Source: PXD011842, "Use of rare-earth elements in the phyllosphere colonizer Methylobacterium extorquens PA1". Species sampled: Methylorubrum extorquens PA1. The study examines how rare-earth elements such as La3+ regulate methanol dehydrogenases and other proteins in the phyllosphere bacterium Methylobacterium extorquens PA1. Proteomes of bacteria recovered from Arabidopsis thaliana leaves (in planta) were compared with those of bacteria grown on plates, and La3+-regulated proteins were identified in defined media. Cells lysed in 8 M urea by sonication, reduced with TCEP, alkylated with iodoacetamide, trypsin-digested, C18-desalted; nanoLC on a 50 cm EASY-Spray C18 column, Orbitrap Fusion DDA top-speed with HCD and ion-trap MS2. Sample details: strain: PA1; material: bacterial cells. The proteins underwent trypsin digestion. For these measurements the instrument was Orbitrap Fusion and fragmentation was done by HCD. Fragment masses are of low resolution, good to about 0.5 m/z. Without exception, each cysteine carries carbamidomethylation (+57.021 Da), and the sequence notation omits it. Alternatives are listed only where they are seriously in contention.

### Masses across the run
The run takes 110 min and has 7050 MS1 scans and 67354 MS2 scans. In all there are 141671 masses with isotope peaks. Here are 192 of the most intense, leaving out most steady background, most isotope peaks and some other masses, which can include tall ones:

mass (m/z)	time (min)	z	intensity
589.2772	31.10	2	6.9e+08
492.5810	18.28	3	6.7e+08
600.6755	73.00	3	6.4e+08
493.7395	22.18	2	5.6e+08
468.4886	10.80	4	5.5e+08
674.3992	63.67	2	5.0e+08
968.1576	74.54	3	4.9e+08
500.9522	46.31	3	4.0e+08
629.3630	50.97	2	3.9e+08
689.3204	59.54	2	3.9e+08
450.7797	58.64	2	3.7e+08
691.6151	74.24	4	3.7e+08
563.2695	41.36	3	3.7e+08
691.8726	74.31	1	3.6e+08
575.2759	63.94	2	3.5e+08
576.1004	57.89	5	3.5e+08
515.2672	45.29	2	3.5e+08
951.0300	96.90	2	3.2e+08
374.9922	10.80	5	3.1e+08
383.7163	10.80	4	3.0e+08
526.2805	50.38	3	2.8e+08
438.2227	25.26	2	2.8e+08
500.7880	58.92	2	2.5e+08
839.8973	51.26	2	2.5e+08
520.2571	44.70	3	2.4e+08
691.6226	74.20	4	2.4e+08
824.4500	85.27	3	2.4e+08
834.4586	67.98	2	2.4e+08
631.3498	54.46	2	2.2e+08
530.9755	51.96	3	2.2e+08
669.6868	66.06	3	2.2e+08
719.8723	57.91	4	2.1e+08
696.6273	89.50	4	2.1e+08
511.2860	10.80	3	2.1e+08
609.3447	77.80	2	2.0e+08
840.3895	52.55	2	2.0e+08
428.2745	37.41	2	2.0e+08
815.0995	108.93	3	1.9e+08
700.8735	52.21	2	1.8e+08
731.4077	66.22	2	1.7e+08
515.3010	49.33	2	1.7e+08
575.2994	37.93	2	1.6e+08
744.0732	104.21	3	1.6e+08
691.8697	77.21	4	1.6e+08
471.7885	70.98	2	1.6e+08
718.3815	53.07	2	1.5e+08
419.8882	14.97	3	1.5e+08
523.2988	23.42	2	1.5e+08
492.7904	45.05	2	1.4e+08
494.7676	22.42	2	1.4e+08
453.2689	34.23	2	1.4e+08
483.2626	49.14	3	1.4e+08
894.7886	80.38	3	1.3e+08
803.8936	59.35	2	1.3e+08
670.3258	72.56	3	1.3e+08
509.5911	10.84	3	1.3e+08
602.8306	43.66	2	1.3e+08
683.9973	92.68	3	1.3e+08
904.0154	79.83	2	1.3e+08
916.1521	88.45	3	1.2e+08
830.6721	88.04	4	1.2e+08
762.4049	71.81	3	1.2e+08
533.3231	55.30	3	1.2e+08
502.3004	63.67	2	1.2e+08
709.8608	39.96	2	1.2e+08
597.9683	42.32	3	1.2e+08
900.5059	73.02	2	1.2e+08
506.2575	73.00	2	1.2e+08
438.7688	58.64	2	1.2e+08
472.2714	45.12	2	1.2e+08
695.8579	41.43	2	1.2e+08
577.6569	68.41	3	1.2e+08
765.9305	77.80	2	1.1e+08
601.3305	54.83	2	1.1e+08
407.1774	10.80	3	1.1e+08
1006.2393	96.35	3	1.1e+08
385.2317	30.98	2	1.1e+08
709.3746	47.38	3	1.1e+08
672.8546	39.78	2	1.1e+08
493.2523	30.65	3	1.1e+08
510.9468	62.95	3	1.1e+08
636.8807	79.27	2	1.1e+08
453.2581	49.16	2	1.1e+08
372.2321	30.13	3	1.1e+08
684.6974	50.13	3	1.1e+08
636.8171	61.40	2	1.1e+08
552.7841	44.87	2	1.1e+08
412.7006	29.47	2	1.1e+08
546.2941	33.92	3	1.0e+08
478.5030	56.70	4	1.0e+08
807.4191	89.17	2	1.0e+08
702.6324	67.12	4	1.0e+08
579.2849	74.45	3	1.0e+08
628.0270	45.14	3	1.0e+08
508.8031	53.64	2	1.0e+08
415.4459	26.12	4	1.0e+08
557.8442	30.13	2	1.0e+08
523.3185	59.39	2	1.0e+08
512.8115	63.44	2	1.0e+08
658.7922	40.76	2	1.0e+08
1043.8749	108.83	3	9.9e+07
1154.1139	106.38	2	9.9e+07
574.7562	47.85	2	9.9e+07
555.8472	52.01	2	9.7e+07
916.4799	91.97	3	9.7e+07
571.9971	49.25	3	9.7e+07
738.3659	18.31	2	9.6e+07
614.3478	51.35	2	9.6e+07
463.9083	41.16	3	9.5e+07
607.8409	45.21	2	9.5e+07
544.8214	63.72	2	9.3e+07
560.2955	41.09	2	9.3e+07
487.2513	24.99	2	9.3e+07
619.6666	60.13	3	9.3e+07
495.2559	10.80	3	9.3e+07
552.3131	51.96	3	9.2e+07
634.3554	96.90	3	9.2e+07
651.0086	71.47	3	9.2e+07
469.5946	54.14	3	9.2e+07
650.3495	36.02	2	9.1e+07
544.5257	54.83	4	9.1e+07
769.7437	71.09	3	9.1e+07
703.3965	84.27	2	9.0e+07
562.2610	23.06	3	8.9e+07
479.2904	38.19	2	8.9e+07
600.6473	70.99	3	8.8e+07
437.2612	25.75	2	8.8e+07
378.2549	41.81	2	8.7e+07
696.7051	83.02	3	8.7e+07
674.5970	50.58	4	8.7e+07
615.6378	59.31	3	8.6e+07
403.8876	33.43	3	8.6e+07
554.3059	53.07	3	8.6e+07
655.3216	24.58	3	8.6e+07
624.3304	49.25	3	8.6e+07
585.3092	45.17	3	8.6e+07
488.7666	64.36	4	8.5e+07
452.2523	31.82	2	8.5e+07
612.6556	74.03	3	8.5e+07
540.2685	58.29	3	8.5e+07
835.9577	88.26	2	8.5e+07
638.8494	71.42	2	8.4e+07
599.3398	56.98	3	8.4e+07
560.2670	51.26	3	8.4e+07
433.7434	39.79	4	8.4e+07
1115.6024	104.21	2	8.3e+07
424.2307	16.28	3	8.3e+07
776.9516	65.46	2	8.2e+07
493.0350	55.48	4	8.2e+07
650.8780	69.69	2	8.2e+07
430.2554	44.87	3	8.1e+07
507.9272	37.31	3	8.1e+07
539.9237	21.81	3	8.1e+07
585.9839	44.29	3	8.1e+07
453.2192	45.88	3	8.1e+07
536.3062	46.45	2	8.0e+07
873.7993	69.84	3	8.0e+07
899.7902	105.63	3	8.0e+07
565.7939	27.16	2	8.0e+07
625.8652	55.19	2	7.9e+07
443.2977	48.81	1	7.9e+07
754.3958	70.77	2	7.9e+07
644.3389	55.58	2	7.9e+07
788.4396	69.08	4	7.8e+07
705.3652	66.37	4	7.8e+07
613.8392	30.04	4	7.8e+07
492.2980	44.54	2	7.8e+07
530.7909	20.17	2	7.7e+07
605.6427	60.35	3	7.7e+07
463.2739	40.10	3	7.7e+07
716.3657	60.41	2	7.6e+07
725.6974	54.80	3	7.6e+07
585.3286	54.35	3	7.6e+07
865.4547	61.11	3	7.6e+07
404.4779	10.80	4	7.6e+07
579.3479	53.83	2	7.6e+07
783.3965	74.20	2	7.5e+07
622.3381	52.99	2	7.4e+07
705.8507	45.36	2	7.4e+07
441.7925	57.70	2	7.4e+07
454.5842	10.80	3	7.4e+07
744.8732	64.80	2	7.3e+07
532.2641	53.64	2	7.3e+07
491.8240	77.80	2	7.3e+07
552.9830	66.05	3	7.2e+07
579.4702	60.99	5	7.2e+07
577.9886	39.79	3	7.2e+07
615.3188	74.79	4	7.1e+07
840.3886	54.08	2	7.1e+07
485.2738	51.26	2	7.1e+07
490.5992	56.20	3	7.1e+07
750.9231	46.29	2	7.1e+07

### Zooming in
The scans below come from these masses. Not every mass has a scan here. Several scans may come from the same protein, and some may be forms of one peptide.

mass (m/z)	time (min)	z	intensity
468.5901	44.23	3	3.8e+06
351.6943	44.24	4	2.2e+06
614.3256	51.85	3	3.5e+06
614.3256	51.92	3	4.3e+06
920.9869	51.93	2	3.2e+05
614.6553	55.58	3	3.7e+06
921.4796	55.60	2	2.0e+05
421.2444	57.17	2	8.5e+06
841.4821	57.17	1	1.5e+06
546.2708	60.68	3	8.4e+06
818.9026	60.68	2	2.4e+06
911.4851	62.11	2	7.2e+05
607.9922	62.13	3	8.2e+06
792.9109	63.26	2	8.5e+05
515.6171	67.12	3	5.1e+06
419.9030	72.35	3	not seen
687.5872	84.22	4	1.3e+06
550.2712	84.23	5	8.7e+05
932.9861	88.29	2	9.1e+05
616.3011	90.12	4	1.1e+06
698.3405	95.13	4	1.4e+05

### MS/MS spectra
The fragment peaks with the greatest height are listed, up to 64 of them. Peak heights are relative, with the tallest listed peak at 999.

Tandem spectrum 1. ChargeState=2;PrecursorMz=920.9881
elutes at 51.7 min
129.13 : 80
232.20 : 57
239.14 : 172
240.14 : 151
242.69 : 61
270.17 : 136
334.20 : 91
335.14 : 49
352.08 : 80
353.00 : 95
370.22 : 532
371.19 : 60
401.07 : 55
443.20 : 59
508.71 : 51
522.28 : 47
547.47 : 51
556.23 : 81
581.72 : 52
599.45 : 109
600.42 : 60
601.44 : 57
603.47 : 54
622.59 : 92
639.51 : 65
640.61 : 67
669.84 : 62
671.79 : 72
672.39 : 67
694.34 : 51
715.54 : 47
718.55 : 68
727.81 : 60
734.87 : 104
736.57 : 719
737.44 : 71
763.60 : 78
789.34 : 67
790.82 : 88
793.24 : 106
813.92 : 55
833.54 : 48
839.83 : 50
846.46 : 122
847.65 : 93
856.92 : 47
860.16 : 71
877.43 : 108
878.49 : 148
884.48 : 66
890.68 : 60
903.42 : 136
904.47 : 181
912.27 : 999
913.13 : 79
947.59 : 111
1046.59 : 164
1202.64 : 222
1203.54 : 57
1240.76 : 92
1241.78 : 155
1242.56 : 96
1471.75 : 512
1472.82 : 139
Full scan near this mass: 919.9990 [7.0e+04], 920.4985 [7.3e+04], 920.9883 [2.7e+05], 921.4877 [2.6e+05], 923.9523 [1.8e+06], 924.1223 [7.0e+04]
Potential peptides:
* QKIPGDGVVTGWGTVNGR: 0.99
From: Propionyl-CoA carboxylase beta chain (BK022_03445, A0A1S1P9U8, Methylorubrum extorquens)
Fragment assignments: 232.20 (y(2)) | 603.47 (y(6)) | 789.34 (y(7)) | 846.46 (y(8)) | 947.59 (y(9)) | 1046.59 (y(10)) | 1202.64 (y(12)) | 1471.75 (y(15)) | 736.57 (y(15)²⁺) | 793.24 (y(16)²⁺) | 856.92 (y(17)²⁺) | 370.22 (b(3)) | 639.51 (b(6)) | 239.14 (b(2)-H2O) | 877.43 (b(9)-NH3) | 912.27 (precursor-H2O²⁺) | 371.19 (b(3) 13C) | 1203.54 (y(12) 13C) | 1472.82 (y(15) 13C)

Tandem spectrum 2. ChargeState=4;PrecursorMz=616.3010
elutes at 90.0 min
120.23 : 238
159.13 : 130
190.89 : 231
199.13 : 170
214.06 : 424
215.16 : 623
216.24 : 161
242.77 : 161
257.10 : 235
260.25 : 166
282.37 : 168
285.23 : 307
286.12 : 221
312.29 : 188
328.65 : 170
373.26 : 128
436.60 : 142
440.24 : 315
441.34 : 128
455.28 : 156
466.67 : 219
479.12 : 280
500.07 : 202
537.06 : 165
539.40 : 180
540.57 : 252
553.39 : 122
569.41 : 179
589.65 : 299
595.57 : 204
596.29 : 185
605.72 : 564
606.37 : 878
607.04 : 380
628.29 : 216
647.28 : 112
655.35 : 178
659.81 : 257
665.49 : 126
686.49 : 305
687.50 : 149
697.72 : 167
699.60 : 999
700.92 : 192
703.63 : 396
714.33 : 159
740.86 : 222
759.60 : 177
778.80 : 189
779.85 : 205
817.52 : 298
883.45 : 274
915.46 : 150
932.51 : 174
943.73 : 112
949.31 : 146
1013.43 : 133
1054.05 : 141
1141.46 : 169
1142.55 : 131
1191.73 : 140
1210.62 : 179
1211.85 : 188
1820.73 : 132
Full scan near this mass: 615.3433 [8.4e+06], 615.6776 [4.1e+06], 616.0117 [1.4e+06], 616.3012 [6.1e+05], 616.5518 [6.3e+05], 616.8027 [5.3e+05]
Potential peptides:
* IELLLDHGSFEEFDMFVQHR: 0.99
From: Propionyl-CoA carboxylase beta chain (BK022_03445, A0A1S1P9U8, Methylorubrum extorquens)
Fragment assignments: 312.29 (y(2)) | 440.24 (y(3)) | 539.40 (y(4)) | 686.49 (y(5)) | 817.52 (y(6)) | 932.51 (y(7)) | 540.57 (y(8)²⁺) | 883.45 (y(14)²⁺) | 589.65 (y(14)³⁺) | 665.49 (y(16)³⁺) | 1054.05 (y(17)²⁺) | 740.86 (y(18)³⁺) | 628.29 (b(11)²⁺) | 915.46 (y(7)-NH3) | 215.16 (a(2)) | 120.23 (imm. F) | 441.34 (y(3) 13C) | 687.50 (y(5) 13C)

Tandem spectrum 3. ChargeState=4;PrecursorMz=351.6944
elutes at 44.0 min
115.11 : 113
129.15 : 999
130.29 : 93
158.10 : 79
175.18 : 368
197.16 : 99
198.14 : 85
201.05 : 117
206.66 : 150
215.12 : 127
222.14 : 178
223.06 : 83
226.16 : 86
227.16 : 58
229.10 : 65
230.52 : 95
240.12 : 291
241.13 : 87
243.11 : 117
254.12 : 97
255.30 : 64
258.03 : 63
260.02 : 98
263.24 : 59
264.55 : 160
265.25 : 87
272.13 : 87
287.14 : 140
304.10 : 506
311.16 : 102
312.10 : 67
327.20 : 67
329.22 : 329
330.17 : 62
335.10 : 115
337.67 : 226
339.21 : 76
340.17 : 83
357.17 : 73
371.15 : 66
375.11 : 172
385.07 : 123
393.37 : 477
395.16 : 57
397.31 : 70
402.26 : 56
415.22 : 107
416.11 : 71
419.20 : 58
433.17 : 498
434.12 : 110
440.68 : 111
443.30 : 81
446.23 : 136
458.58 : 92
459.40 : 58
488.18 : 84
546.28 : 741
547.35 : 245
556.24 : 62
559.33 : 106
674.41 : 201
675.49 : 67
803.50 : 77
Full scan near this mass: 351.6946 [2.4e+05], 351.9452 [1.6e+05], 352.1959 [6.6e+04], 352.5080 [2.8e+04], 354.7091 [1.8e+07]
Potential peptides:
* MKDILEKLEER: 0.99
From: Propionyl-CoA carboxylase beta chain (BK022_03445, A0A1S1P9U8, Methylorubrum extorquens)
Fragment assignments: 175.18 (y(1)) | 304.10 (y(2)) | 433.17 (y(3)) | 546.28 (y(4)) | 674.41 (y(5)) | 337.67 (y(5)²⁺) | 803.50 (y(6)) | 402.26 (y(6)²⁺) | 375.11 (b(3)) | 488.18 (b(4)) | 158.10 (y(1)-NH3) | 415.22 (y(3)-H2O) | 393.37 (y(6)-H2O²⁺) | 243.11 (b(2)-NH3) | 287.14 (y(2)-NH3 or b(7)³⁺) | 434.12 (y(3) 13C) | 547.35 (y(4) 13C) | 675.49 (y(5) 13C)

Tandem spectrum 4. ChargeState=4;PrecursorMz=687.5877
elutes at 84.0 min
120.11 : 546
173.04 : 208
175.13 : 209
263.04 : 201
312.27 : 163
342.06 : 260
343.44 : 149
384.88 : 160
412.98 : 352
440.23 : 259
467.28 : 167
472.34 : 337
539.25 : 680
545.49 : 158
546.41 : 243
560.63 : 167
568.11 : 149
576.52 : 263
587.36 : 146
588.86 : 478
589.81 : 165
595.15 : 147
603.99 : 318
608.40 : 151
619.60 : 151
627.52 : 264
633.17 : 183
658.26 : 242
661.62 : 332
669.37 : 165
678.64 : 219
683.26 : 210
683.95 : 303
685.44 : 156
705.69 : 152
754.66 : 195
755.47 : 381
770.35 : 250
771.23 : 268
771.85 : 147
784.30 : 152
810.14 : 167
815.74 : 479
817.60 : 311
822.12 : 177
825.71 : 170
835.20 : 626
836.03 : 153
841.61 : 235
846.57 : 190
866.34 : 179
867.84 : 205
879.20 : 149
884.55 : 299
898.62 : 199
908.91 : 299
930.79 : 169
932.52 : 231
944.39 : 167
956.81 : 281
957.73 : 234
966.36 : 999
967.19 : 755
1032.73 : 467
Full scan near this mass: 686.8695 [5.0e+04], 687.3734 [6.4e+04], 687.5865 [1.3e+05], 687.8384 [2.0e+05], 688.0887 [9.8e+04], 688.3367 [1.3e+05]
Compared with scan 2, this peptide measures about 285.15 Da heavier. Recurring here: scan 2's y(2), y(3), y(4), y(6) and y(7).
Potential peptides:
* ERIELLLDHGSFEEFDMFVQHR: 0.99
From: Propionyl-CoA carboxylase beta chain (BK022_03445, A0A1S1P9U8, Methylorubrum extorquens)
Fragment assignments: 175.13 (y(1)) | 312.27 (y(2)) | 440.23 (y(3)) | 539.25 (y(4)) | 817.60 (y(6)) | 932.52 (y(7)) | 560.63 (b(9)²⁺) | 588.86 (b(10)²⁺) | 835.20 (b(14)²⁺) | 908.91 (b(15)²⁺) | 966.36 (b(16)²⁺) | 669.37 (y(5)-NH3 or y(10)²⁺) | 770.35 (b(13)²⁺ or b(19)³⁺) | 683.26 (precursor-H2O⁴⁺) | 120.11 (imm. F)

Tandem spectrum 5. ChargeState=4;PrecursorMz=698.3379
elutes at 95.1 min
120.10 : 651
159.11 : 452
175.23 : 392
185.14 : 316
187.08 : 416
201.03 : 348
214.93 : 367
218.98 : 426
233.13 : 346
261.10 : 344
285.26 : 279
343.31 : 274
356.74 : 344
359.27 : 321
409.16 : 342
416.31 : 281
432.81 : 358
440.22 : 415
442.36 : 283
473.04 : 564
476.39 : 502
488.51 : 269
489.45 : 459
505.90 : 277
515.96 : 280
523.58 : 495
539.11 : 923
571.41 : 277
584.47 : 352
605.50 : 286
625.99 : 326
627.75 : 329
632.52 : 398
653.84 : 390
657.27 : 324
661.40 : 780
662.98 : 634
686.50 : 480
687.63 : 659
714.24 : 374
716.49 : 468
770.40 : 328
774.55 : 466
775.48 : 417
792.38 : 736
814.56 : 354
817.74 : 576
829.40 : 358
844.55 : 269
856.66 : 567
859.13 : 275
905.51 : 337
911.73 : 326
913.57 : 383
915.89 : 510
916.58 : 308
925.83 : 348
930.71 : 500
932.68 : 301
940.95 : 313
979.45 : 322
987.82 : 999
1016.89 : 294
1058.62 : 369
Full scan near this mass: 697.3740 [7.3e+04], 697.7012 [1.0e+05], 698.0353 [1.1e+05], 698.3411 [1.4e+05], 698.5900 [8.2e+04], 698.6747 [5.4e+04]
Potential peptides: not identified

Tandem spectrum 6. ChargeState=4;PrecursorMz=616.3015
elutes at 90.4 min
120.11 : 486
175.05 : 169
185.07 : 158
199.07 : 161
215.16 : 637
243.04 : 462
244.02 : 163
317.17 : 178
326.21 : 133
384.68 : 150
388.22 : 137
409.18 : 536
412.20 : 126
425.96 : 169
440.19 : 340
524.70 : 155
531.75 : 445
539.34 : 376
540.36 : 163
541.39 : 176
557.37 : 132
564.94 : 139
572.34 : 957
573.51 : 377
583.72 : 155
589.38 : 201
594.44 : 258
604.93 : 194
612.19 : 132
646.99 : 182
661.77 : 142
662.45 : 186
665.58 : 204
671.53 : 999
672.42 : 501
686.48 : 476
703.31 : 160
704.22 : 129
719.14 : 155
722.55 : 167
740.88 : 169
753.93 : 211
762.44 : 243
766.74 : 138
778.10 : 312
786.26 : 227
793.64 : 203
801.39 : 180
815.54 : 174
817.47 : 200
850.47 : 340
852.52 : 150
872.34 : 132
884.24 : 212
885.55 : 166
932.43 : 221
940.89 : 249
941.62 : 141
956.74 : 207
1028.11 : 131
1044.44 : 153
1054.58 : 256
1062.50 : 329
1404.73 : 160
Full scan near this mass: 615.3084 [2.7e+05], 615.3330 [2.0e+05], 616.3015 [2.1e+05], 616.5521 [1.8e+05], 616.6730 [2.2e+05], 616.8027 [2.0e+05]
The same precursor as scan 2 and at about the same time. Recurring here: scan 2's y(3), y(4), y(5), y(6), y(7), y(14)³⁺, y(16)³⁺ and y(18)³⁺.
Potential peptides:
* IELLLDHGSFEEFDMFVQHR: 0.99
From: Propionyl-CoA carboxylase beta chain (BK022_03445, A0A1S1P9U8, Methylorubrum extorquens)
Fragment assignments: 175.05 (y(1)) | 440.19 (y(3)) | 539.34 (y(4)) | 686.48 (y(5)) | 817.47 (y(6)) | 409.18 (y(6)²⁺) | 932.43 (y(7)) | 604.93 (y(9)²⁺) | 786.26 (y(12)²⁺) | 524.70 (y(12)³⁺) | 589.38 (y(14)³⁺) | 940.89 (y(15)²⁺) | 665.58 (y(16)³⁺) | 703.31 (y(17)³⁺) | 740.88 (y(18)³⁺) | 243.04 (b(2)) | 1062.50 (y(8)-NH3) | 215.16 (a(2)) | 612.19 (precursor-H2O⁴⁺) | 120.11 (imm. F) | 540.36 (y(4) 13C)

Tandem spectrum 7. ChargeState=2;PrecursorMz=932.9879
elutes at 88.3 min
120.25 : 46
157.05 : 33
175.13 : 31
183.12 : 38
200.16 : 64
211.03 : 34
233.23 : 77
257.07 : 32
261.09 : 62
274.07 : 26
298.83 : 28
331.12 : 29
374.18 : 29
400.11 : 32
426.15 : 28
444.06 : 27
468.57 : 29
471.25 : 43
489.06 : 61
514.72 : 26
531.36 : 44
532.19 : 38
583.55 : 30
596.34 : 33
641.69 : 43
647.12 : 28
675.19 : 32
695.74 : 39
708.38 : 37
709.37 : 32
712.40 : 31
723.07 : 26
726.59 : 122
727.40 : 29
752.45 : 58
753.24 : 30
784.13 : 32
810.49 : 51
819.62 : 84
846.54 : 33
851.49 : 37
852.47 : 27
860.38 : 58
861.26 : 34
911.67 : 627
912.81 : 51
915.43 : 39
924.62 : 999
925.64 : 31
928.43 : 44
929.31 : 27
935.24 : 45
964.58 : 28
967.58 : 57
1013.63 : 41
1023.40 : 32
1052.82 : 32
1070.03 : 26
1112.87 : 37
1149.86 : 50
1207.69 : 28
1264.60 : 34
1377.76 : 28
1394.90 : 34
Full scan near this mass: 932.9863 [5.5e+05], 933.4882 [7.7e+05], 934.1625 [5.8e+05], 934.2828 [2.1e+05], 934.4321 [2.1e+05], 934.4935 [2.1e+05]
Potential peptides:
* (carb)-IQEGVAALGGYGEVFRR: 0.40
From: Propionyl-CoA carboxylase beta chain (BK022_03445, A0A1S1P9U8, Methylorubrum extorquens), if the peptide is right
Fragment assignments: 175.13 (y(1)) | 331.12 (y(2)) | 1394.90 (y(13)) | 726.59 (y(14)²⁺) | 471.25 (b(4)) | 712.40 (b(7)) | 1023.40 (y(9)-NH3) | 1207.69 (y(11)-NH3) | 1377.76 (y(13)-NH3) | 257.07 (a(2)) | 120.25 (imm. F)

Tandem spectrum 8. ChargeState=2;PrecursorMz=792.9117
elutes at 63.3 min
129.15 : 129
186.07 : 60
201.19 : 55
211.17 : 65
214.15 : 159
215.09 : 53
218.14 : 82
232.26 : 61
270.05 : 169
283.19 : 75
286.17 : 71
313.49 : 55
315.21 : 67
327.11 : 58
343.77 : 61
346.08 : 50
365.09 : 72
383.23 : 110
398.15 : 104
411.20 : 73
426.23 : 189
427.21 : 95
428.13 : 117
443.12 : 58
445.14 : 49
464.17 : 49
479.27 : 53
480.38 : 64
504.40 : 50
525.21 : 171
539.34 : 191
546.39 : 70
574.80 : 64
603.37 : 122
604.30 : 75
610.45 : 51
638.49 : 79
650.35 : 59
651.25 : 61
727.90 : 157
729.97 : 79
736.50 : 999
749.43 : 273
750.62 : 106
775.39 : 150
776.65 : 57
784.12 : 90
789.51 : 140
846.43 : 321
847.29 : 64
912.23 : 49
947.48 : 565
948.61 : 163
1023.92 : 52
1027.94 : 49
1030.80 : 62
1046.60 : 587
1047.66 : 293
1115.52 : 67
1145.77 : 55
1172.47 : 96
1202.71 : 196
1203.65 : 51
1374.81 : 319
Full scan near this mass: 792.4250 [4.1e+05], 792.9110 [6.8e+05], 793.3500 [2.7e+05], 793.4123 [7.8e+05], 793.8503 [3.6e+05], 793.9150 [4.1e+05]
Compared with scan 1, the neutral mass is about 256.15 Da lighter. Recurring here: that scan's y(2), y(6), y(7), y(8), y(9), y(10), y(12) and y(15)²⁺. Moved by the same mass: that scan's b(6) to 383.23 (b(4) here).
Potential peptides:
* IPGDGVVTGWGTVNGR: 0.99
From: Propionyl-CoA carboxylase beta chain (BK022_03445, A0A1S1P9U8, Methylorubrum extorquens)
Fragment assignments: 232.26 (y(2)) | 546.39 (y(5)) | 603.37 (y(6)) | 789.51 (y(7)) | 846.43 (y(8)) | 947.48 (y(9)) | 1046.60 (y(10)) | 1145.77 (y(11)) | 1202.71 (y(12)) | 1374.81 (y(14)) | 736.50 (y(15)²⁺) | 211.17 (b(2)) | 383.23 (b(4)) | 539.34 (b(6)) | 638.49 (b(7)) | 214.15 (y(2)-H2O) | 650.35 (y(13)-H2O²⁺) | 365.09 (b(4)-H2O) | 610.45 (a(7)) | 784.12 (precursor-H2O²⁺) | 847.29 (y(8) 13C) | 948.61 (y(9) 13C) | 1047.66 (y(10) 13C) | 1203.65 (y(12) 13C)

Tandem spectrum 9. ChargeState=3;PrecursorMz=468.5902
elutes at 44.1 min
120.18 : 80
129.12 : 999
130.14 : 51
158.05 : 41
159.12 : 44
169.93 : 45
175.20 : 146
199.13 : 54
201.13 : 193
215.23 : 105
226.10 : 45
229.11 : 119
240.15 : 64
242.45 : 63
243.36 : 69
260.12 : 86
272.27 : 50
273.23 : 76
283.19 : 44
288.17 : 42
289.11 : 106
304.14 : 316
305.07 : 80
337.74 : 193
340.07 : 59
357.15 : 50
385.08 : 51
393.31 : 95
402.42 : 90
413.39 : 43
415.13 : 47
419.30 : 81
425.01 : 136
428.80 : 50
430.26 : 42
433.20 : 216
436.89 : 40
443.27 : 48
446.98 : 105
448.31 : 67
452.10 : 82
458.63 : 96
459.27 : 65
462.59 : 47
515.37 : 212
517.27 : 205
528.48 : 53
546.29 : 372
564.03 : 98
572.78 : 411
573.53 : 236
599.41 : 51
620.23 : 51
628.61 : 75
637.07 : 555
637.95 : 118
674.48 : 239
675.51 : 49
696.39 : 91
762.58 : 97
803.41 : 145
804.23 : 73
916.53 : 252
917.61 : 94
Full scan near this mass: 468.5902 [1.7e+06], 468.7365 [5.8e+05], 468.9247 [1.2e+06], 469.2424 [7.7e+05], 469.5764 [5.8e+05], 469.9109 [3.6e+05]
The same neutral mass as scan 3, at another charge and at about the same time. Shared peaks include scan 3's y(1), y(2), y(3), y(4), y(5), y(5)²⁺, y(6) and y(6)²⁺.
Potential peptides:
* MKDILEKLEER: 0.99
From: Propionyl-CoA carboxylase beta chain (BK022_03445, A0A1S1P9U8, Methylorubrum extorquens)
Fragment assignments: 175.20 (y(1)) | 304.14 (y(2)) | 433.20 (y(3)) | 546.29 (y(4)) | 674.48 (y(5)) | 337.74 (y(5)²⁺) | 803.41 (y(6)) | 402.42 (y(6)²⁺) | 916.53 (y(7)) | 458.63 (y(7)²⁺) | 515.37 (y(8)²⁺) | 572.78 (y(9)²⁺) | 637.07 (y(10)²⁺) | 425.01 (y(10)³⁺) | 260.12 (b(2)) | 158.05 (y(1)-NH3) | 415.13 (y(3)-H2O) | 393.31 (y(6)-H2O²⁺) | 564.03 (y(9)-H2O²⁺) | 675.51 (y(5) 13C) | 804.23 (y(6) 13C) | 917.61 (y(7) 13C)

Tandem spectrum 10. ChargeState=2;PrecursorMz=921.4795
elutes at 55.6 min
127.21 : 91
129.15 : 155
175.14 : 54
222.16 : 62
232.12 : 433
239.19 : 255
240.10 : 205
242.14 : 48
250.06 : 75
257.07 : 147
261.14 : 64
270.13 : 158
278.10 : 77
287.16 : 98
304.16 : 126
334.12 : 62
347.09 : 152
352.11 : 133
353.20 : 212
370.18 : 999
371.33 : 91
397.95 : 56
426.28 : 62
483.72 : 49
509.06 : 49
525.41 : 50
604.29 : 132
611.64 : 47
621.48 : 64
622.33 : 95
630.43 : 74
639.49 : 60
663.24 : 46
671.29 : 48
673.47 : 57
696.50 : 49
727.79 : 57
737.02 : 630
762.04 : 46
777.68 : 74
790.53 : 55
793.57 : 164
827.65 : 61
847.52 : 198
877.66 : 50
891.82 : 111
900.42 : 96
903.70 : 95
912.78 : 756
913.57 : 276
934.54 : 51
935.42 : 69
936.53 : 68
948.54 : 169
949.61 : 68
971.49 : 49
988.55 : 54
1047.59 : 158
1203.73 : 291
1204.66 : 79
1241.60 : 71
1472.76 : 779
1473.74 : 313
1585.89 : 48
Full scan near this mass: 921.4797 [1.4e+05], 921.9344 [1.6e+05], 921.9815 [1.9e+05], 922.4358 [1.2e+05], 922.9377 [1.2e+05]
Against scan 1, the neutral mass is about 0.98 Da heavier. The peaks in common include that scan's b(3), b(6), y(2), y(15)²⁺ and y(16)²⁺.
Potential peptides:
* QKIPGDGVVTGWGTVN(deam)GR: 0.99
From: Propionyl-CoA carboxylase beta chain (BK022_03445, A0A1S1P9U8, Methylorubrum extorquens)
Fragment assignments: 175.14 (y(1)) | 232.12 (y(2)) | 347.09 (y(3)) | 604.29 (y(6)) | 790.53 (y(7)) | 847.52 (y(8)) | 948.54 (y(9)) | 1047.59 (y(10)) | 1203.73 (y(12)) | 1472.76 (y(15)) | 737.02 (y(15)²⁺) | 1585.89 (y(16)) | 793.57 (y(16)²⁺) | 257.07 (b(2)) | 370.18 (b(3)) | 639.49 (b(6)) | 696.50 (b(7)) | 239.19 (b(2)-H2O) | 352.11 (b(3)-H2O) | 353.20 (b(3)-NH3) | 621.48 (b(6)-H2O) | 622.33 (b(6)-NH3) | 877.66 (b(9)-NH3) | 912.78 (precursor-H2O²⁺) | 371.33 (b(3) 13C) | 949.61 (y(9) 13C) | 1204.66 (y(12) 13C) | 1473.74 (y(15) 13C)

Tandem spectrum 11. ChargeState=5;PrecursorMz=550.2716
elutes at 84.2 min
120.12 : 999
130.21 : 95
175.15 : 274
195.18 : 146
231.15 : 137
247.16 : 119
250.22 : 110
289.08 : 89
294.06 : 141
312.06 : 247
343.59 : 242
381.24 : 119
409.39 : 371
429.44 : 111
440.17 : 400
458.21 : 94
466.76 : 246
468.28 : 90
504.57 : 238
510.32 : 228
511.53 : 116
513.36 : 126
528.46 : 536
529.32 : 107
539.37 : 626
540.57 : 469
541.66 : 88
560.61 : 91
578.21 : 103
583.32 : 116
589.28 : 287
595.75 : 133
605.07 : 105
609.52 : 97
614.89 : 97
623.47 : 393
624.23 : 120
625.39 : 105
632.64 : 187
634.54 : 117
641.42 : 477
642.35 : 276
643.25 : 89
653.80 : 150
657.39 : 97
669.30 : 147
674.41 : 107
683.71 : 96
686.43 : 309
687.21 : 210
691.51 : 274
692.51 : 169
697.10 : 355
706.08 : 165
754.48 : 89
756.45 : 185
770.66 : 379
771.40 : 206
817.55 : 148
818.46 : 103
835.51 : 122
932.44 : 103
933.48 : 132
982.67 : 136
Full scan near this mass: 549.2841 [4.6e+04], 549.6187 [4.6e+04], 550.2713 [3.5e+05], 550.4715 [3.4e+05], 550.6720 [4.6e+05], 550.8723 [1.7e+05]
Same neutral mass as scan 4, in a different charge state and at about the same time. Recurring here: that scan's b(9)²⁺, y(1), y(3), y(4), y(6) and y(7).
Potential peptides:
* ERIELLLDHGSFEEFDMFVQHR: 0.99
From: Propionyl-CoA carboxylase beta chain (BK022_03445, A0A1S1P9U8, Methylorubrum extorquens)
Fragment assignments: 175.15 (y(1)) | 440.17 (y(3)) | 539.37 (y(4)) | 686.43 (y(5)) | 817.55 (y(6)) | 409.39 (y(6)²⁺) | 932.44 (y(7)) | 466.76 (y(7)²⁺) | 605.07 (y(9)²⁺) | 528.46 (b(4)) | 641.42 (b(5)) | 754.48 (b(6)) | 982.67 (b(8)) | 560.61 (b(9)²⁺) | 632.64 (b(11)²⁺) | 706.08 (b(12)²⁺) | 770.66 (b(13)²⁺) | 381.24 (b(3)-H2O) | 510.32 (b(4)-H2O) | 623.47 (b(11)-H2O²⁺ or b(5)-H2O) | 120.12 (imm. F) | 529.32 (b(4) 13C)

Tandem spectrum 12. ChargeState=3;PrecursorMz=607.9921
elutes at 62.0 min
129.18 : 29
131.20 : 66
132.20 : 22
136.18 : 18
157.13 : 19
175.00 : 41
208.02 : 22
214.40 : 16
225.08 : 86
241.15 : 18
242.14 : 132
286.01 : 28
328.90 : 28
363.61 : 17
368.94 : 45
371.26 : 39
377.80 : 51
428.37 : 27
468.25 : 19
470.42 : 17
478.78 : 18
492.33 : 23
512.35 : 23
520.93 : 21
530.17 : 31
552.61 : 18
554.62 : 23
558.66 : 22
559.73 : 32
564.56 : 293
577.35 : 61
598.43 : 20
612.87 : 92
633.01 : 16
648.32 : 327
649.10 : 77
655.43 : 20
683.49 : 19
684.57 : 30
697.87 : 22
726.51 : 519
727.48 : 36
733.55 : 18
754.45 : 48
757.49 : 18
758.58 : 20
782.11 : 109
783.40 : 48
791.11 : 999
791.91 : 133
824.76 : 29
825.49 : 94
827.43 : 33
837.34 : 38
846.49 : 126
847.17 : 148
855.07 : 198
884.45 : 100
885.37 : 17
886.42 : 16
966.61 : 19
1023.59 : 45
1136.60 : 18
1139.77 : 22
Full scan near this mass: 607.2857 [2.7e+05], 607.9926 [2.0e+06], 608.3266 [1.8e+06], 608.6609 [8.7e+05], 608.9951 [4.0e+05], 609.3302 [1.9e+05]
Potential peptides:
* IQEGVAALGGYGEVFRR: 0.99
From: Propionyl-CoA carboxylase beta chain (BK022_03445, A0A1S1P9U8, Methylorubrum extorquens)
Fragment assignments: 175.00 (y(1)) | 492.33 (y(8)²⁺) | 520.93 (y(9)²⁺) | 612.87 (y(11)²⁺) | 648.32 (y(12)²⁺) | 697.87 (y(13)²⁺) | 726.51 (y(14)²⁺) | 791.11 (y(15)²⁺) | 855.07 (y(16)²⁺) | 242.14 (b(2)) | 371.26 (b(3)) | 428.37 (b(4)) | 598.43 (b(6)) | 530.17 (b(11)²⁺) | 824.76 (b(16)²⁺) | 782.11 (y(15)-H2O²⁺) | 564.56 (y(16)-H2O³⁺) | 225.08 (b(2)-NH3)

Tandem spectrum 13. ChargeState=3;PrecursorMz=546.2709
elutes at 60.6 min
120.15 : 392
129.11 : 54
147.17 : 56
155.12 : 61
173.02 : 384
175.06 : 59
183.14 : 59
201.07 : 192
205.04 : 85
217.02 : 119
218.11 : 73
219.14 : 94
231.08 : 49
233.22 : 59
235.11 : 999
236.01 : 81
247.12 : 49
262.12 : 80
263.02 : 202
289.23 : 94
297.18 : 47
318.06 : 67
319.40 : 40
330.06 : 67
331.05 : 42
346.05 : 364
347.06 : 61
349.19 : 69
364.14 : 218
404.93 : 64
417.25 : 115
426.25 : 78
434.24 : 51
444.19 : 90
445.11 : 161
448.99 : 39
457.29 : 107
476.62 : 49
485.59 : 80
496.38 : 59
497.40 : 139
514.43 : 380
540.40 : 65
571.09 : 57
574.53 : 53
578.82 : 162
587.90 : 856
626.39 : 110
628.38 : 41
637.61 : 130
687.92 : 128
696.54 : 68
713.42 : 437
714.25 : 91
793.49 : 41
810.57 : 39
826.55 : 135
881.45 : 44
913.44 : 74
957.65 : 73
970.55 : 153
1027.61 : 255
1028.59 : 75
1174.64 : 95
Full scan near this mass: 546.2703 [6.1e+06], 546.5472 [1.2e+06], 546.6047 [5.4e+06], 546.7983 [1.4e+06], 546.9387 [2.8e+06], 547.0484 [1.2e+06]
Potential peptides:
* DFTVFGGSLSEAHAAK: 0.99
From: Propionyl-CoA carboxylase beta chain (BK022_03445, A0A1S1P9U8, Methylorubrum extorquens)
Fragment assignments: 147.17 (y(1)) | 289.23 (y(3)) | 426.25 (y(4)) | 497.40 (y(5)) | 626.39 (y(6)) | 713.42 (y(7)) | 826.55 (y(8)) | 913.44 (y(9)) | 457.29 (y(9)²⁺) | 970.55 (y(10)) | 485.59 (y(10)²⁺) | 1027.61 (y(11)) | 514.43 (y(11)²⁺) | 1174.64 (y(12)) | 587.90 (y(12)²⁺) | 637.61 (y(13)²⁺) | 687.92 (y(14)²⁺) | 263.02 (b(2)) | 364.14 (b(3)) | 129.11 (y(1)-H2O) | 578.82 (y(12)-H2O²⁺) | 628.38 (y(13)-H2O²⁺) | 793.49 (b(8)-H2O) | 235.11 (a(2)) | 120.15 (imm. F) | 714.25 (y(7) 13C) | 1028.59 (y(11) 13C)

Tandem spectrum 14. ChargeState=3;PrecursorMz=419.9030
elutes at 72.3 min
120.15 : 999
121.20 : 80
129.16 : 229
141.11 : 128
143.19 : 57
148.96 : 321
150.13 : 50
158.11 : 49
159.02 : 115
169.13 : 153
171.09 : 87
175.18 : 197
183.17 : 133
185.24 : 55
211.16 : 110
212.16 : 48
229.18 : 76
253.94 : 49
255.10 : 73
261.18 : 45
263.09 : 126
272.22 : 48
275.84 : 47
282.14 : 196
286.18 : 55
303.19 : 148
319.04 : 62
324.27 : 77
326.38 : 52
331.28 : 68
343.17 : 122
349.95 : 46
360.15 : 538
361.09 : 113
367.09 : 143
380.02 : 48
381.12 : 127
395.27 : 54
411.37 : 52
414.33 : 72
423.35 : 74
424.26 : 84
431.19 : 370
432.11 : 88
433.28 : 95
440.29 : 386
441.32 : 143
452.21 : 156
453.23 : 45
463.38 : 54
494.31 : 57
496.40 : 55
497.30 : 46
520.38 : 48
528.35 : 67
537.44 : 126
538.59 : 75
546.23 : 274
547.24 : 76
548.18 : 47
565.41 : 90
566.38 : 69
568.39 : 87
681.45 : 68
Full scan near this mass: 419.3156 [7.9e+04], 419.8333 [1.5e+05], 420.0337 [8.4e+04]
Potential peptides:
* APIIGIFDAGGAR: 0.99
From: Propionyl-CoA carboxylase beta chain (BK022_03445, A0A1S1P9U8, Methylorubrum extorquens)
Fragment assignments: 175.18 (y(1)) | 303.19 (y(3)) | 360.15 (y(4)) | 431.19 (y(5)) | 546.23 (y(6)) | 169.13 (b(2)) | 282.14 (b(3)) | 395.27 (b(4)) | 452.21 (b(5)) | 565.41 (b(6)) | 158.11 (y(1)-NH3) | 343.17 (y(4)-NH3) | 141.11 (a(2)) | 424.26 (a(5)) | 120.15 (imm. F) | 361.09 (y(4) 13C) | 453.23 (b(5) 13C) | 547.24 (y(6) 13C)

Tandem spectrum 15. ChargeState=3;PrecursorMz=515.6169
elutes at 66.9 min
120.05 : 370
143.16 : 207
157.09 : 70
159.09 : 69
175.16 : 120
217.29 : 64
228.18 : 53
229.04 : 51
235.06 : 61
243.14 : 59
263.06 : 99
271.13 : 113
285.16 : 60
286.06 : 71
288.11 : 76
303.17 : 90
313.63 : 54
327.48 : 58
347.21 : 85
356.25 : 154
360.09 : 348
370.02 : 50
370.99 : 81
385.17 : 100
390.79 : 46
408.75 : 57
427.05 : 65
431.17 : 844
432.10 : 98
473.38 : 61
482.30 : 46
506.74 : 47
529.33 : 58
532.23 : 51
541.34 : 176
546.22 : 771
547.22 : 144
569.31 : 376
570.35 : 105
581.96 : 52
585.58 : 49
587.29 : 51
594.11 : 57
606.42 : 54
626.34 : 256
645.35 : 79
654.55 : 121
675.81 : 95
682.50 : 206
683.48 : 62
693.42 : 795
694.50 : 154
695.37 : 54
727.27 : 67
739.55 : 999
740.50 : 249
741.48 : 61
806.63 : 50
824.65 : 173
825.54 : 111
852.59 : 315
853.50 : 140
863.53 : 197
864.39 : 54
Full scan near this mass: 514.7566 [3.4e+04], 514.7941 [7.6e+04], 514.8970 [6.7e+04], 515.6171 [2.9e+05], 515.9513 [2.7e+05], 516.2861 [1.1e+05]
Relative to scan 14, the neutral mass is about 287.14 Da heavier. Shared peaks include that scan's y(1), y(3), y(4), y(5) and y(6). Shifted by that mass: that scan's b(3) to 569.31 (b(5) here), b(4) to 682.50 (b(6) here), b(5) to 739.55 (b(7) here), b(6) to 852.59 (b(8) here).
Potential peptides:
* MRAPIIGIFDAGGAR: 0.99
From: Propionyl-CoA carboxylase beta chain (BK022_03445, A0A1S1P9U8, Methylorubrum extorquens)
Fragment assignments: 175.16 (y(1)) | 303.17 (y(3)) | 360.09 (y(4)) | 431.17 (y(5)) | 546.22 (y(6)) | 693.42 (y(7)) | 347.21 (y(7)²⁺) | 806.63 (y(8)) | 863.53 (y(9)) | 288.11 (b(2)) | 569.31 (b(5)) | 682.50 (b(6)) | 739.55 (b(7)) | 852.59 (b(8)) | 427.05 (b(8)²⁺) | 228.18 (y(2)-H2O) | 529.33 (y(6)-NH3) | 271.13 (b(2)-NH3) | 541.34 (a(5)) | 654.55 (a(6)) | 120.05 (imm. F) | 432.10 (y(5) 13C) | 547.22 (y(6) 13C) | 570.35 (b(5) 13C) | 683.48 (b(6) 13C) | 694.50 (y(7) 13C) | 740.50 (b(7) 13C) | 853.50 (b(8) 13C) | 864.39 (y(9) 13C)

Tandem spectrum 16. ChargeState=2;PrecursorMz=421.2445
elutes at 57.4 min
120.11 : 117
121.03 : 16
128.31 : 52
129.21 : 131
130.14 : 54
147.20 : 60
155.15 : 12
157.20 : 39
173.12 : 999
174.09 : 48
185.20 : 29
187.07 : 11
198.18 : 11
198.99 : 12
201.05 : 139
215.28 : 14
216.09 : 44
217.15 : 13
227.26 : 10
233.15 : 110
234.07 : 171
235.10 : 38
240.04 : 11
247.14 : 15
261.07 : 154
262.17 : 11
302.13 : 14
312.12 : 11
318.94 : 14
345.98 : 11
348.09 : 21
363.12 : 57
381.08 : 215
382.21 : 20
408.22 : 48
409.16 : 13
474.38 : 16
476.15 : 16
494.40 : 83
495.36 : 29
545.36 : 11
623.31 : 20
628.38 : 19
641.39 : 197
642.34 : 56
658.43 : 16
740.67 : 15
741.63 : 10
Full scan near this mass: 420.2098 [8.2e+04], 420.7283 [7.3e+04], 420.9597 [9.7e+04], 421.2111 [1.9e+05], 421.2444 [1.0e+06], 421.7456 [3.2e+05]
Potential peptides:
* TVFLFSK: 0.99
From: Propionyl-CoA carboxylase beta chain (BK022_03445, A0A1S1P9U8, Methylorubrum extorquens)
Fragment assignments: 147.20 (y(1)) | 234.07 (y(2)) | 381.08 (y(3)) | 494.40 (y(4)) | 641.39 (y(5)) | 201.05 (b(2)) | 348.09 (b(3)) | 129.21 (y(1)-H2O) | 216.09 (y(2)-H2O) | 363.12 (y(3)-H2O) | 173.12 (a(2)) | 120.11 (imm. F) | 382.21 (y(3) 13C) | 495.36 (y(4) 13C) | 642.34 (y(5) 13C)

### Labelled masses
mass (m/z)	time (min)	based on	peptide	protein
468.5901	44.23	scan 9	MKDILEKLEER	Propionyl-CoA carboxylase beta chain (A0A1S1P9U8)
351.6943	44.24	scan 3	MKDILEKLEER	Propionyl-CoA carboxylase beta chain (A0A1S1P9U8)
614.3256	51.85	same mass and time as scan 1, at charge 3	QKIPGDGVVTGWGTVNGR	Propionyl-CoA carboxylase beta chain (A0A1S1P9U8)
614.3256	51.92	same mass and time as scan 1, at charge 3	QKIPGDGVVTGWGTVNGR	Propionyl-CoA carboxylase beta chain (A0A1S1P9U8)
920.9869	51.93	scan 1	QKIPGDGVVTGWGTVNGR	Propionyl-CoA carboxylase beta chain (A0A1S1P9U8)
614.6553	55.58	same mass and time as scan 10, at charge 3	QKIPGDGVVTGWGTVN(deam)GR	Propionyl-CoA carboxylase beta chain (A0A1S1P9U8)
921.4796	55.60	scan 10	QKIPGDGVVTGWGTVN(deam)GR	Propionyl-CoA carboxylase beta chain (A0A1S1P9U8)
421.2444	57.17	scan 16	TVFLFSK	Propionyl-CoA carboxylase beta chain (A0A1S1P9U8)
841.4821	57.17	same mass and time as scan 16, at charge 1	TVFLFSK	Propionyl-CoA carboxylase beta chain (A0A1S1P9U8)
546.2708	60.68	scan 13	DFTVFGGSLSEAHAAK	Propionyl-CoA carboxylase beta chain (A0A1S1P9U8)
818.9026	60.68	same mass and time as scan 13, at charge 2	DFTVFGGSLSEAHAAK	Propionyl-CoA carboxylase beta chain (A0A1S1P9U8)
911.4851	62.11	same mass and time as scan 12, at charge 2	IQEGVAALGGYGEVFRR	Propionyl-CoA carboxylase beta chain (A0A1S1P9U8)
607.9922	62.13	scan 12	IQEGVAALGGYGEVFRR	Propionyl-CoA carboxylase beta chain (A0A1S1P9U8)
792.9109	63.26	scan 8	IPGDGVVTGWGTVNGR	Propionyl-CoA carboxylase beta chain (A0A1S1P9U8)
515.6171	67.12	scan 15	MRAPIIGIFDAGGAR	Propionyl-CoA carboxylase beta chain (A0A1S1P9U8)
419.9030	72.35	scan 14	APIIGIFDAGGAR	Propionyl-CoA carboxylase beta chain (A0A1S1P9U8)
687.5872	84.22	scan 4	ERIELLLDHGSFEEFDMFVQHR	Propionyl-CoA carboxylase beta chain (A0A1S1P9U8)
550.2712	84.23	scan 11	ERIELLLDHGSFEEFDMFVQHR	Propionyl-CoA carboxylase beta chain (A0A1S1P9U8)
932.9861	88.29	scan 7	(carb)-IQEGVAALGGYGEVFRR (only a guess)	Propionyl-CoA carboxylase beta chain (A0A1S1P9U8), if the peptide is right
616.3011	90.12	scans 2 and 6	IELLLDHGSFEEFDMFVQHR	Propionyl-CoA carboxylase beta chain (A0A1S1P9U8)
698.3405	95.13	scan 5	unknown	-

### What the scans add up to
- Scans 1, 2, 3, 4, 6, 8, 9, 10, 11, 12, 13, 14, 15 and 16: 10 peptides of Propionyl-CoA carboxylase beta chain (BK022_03445, A0A1S1P9U8, Methylorubrum extorquens). These scans cover residues 1-11, 37-58, 67-107 and 118-149 of its 510 residues. Scan 7 may belong here too.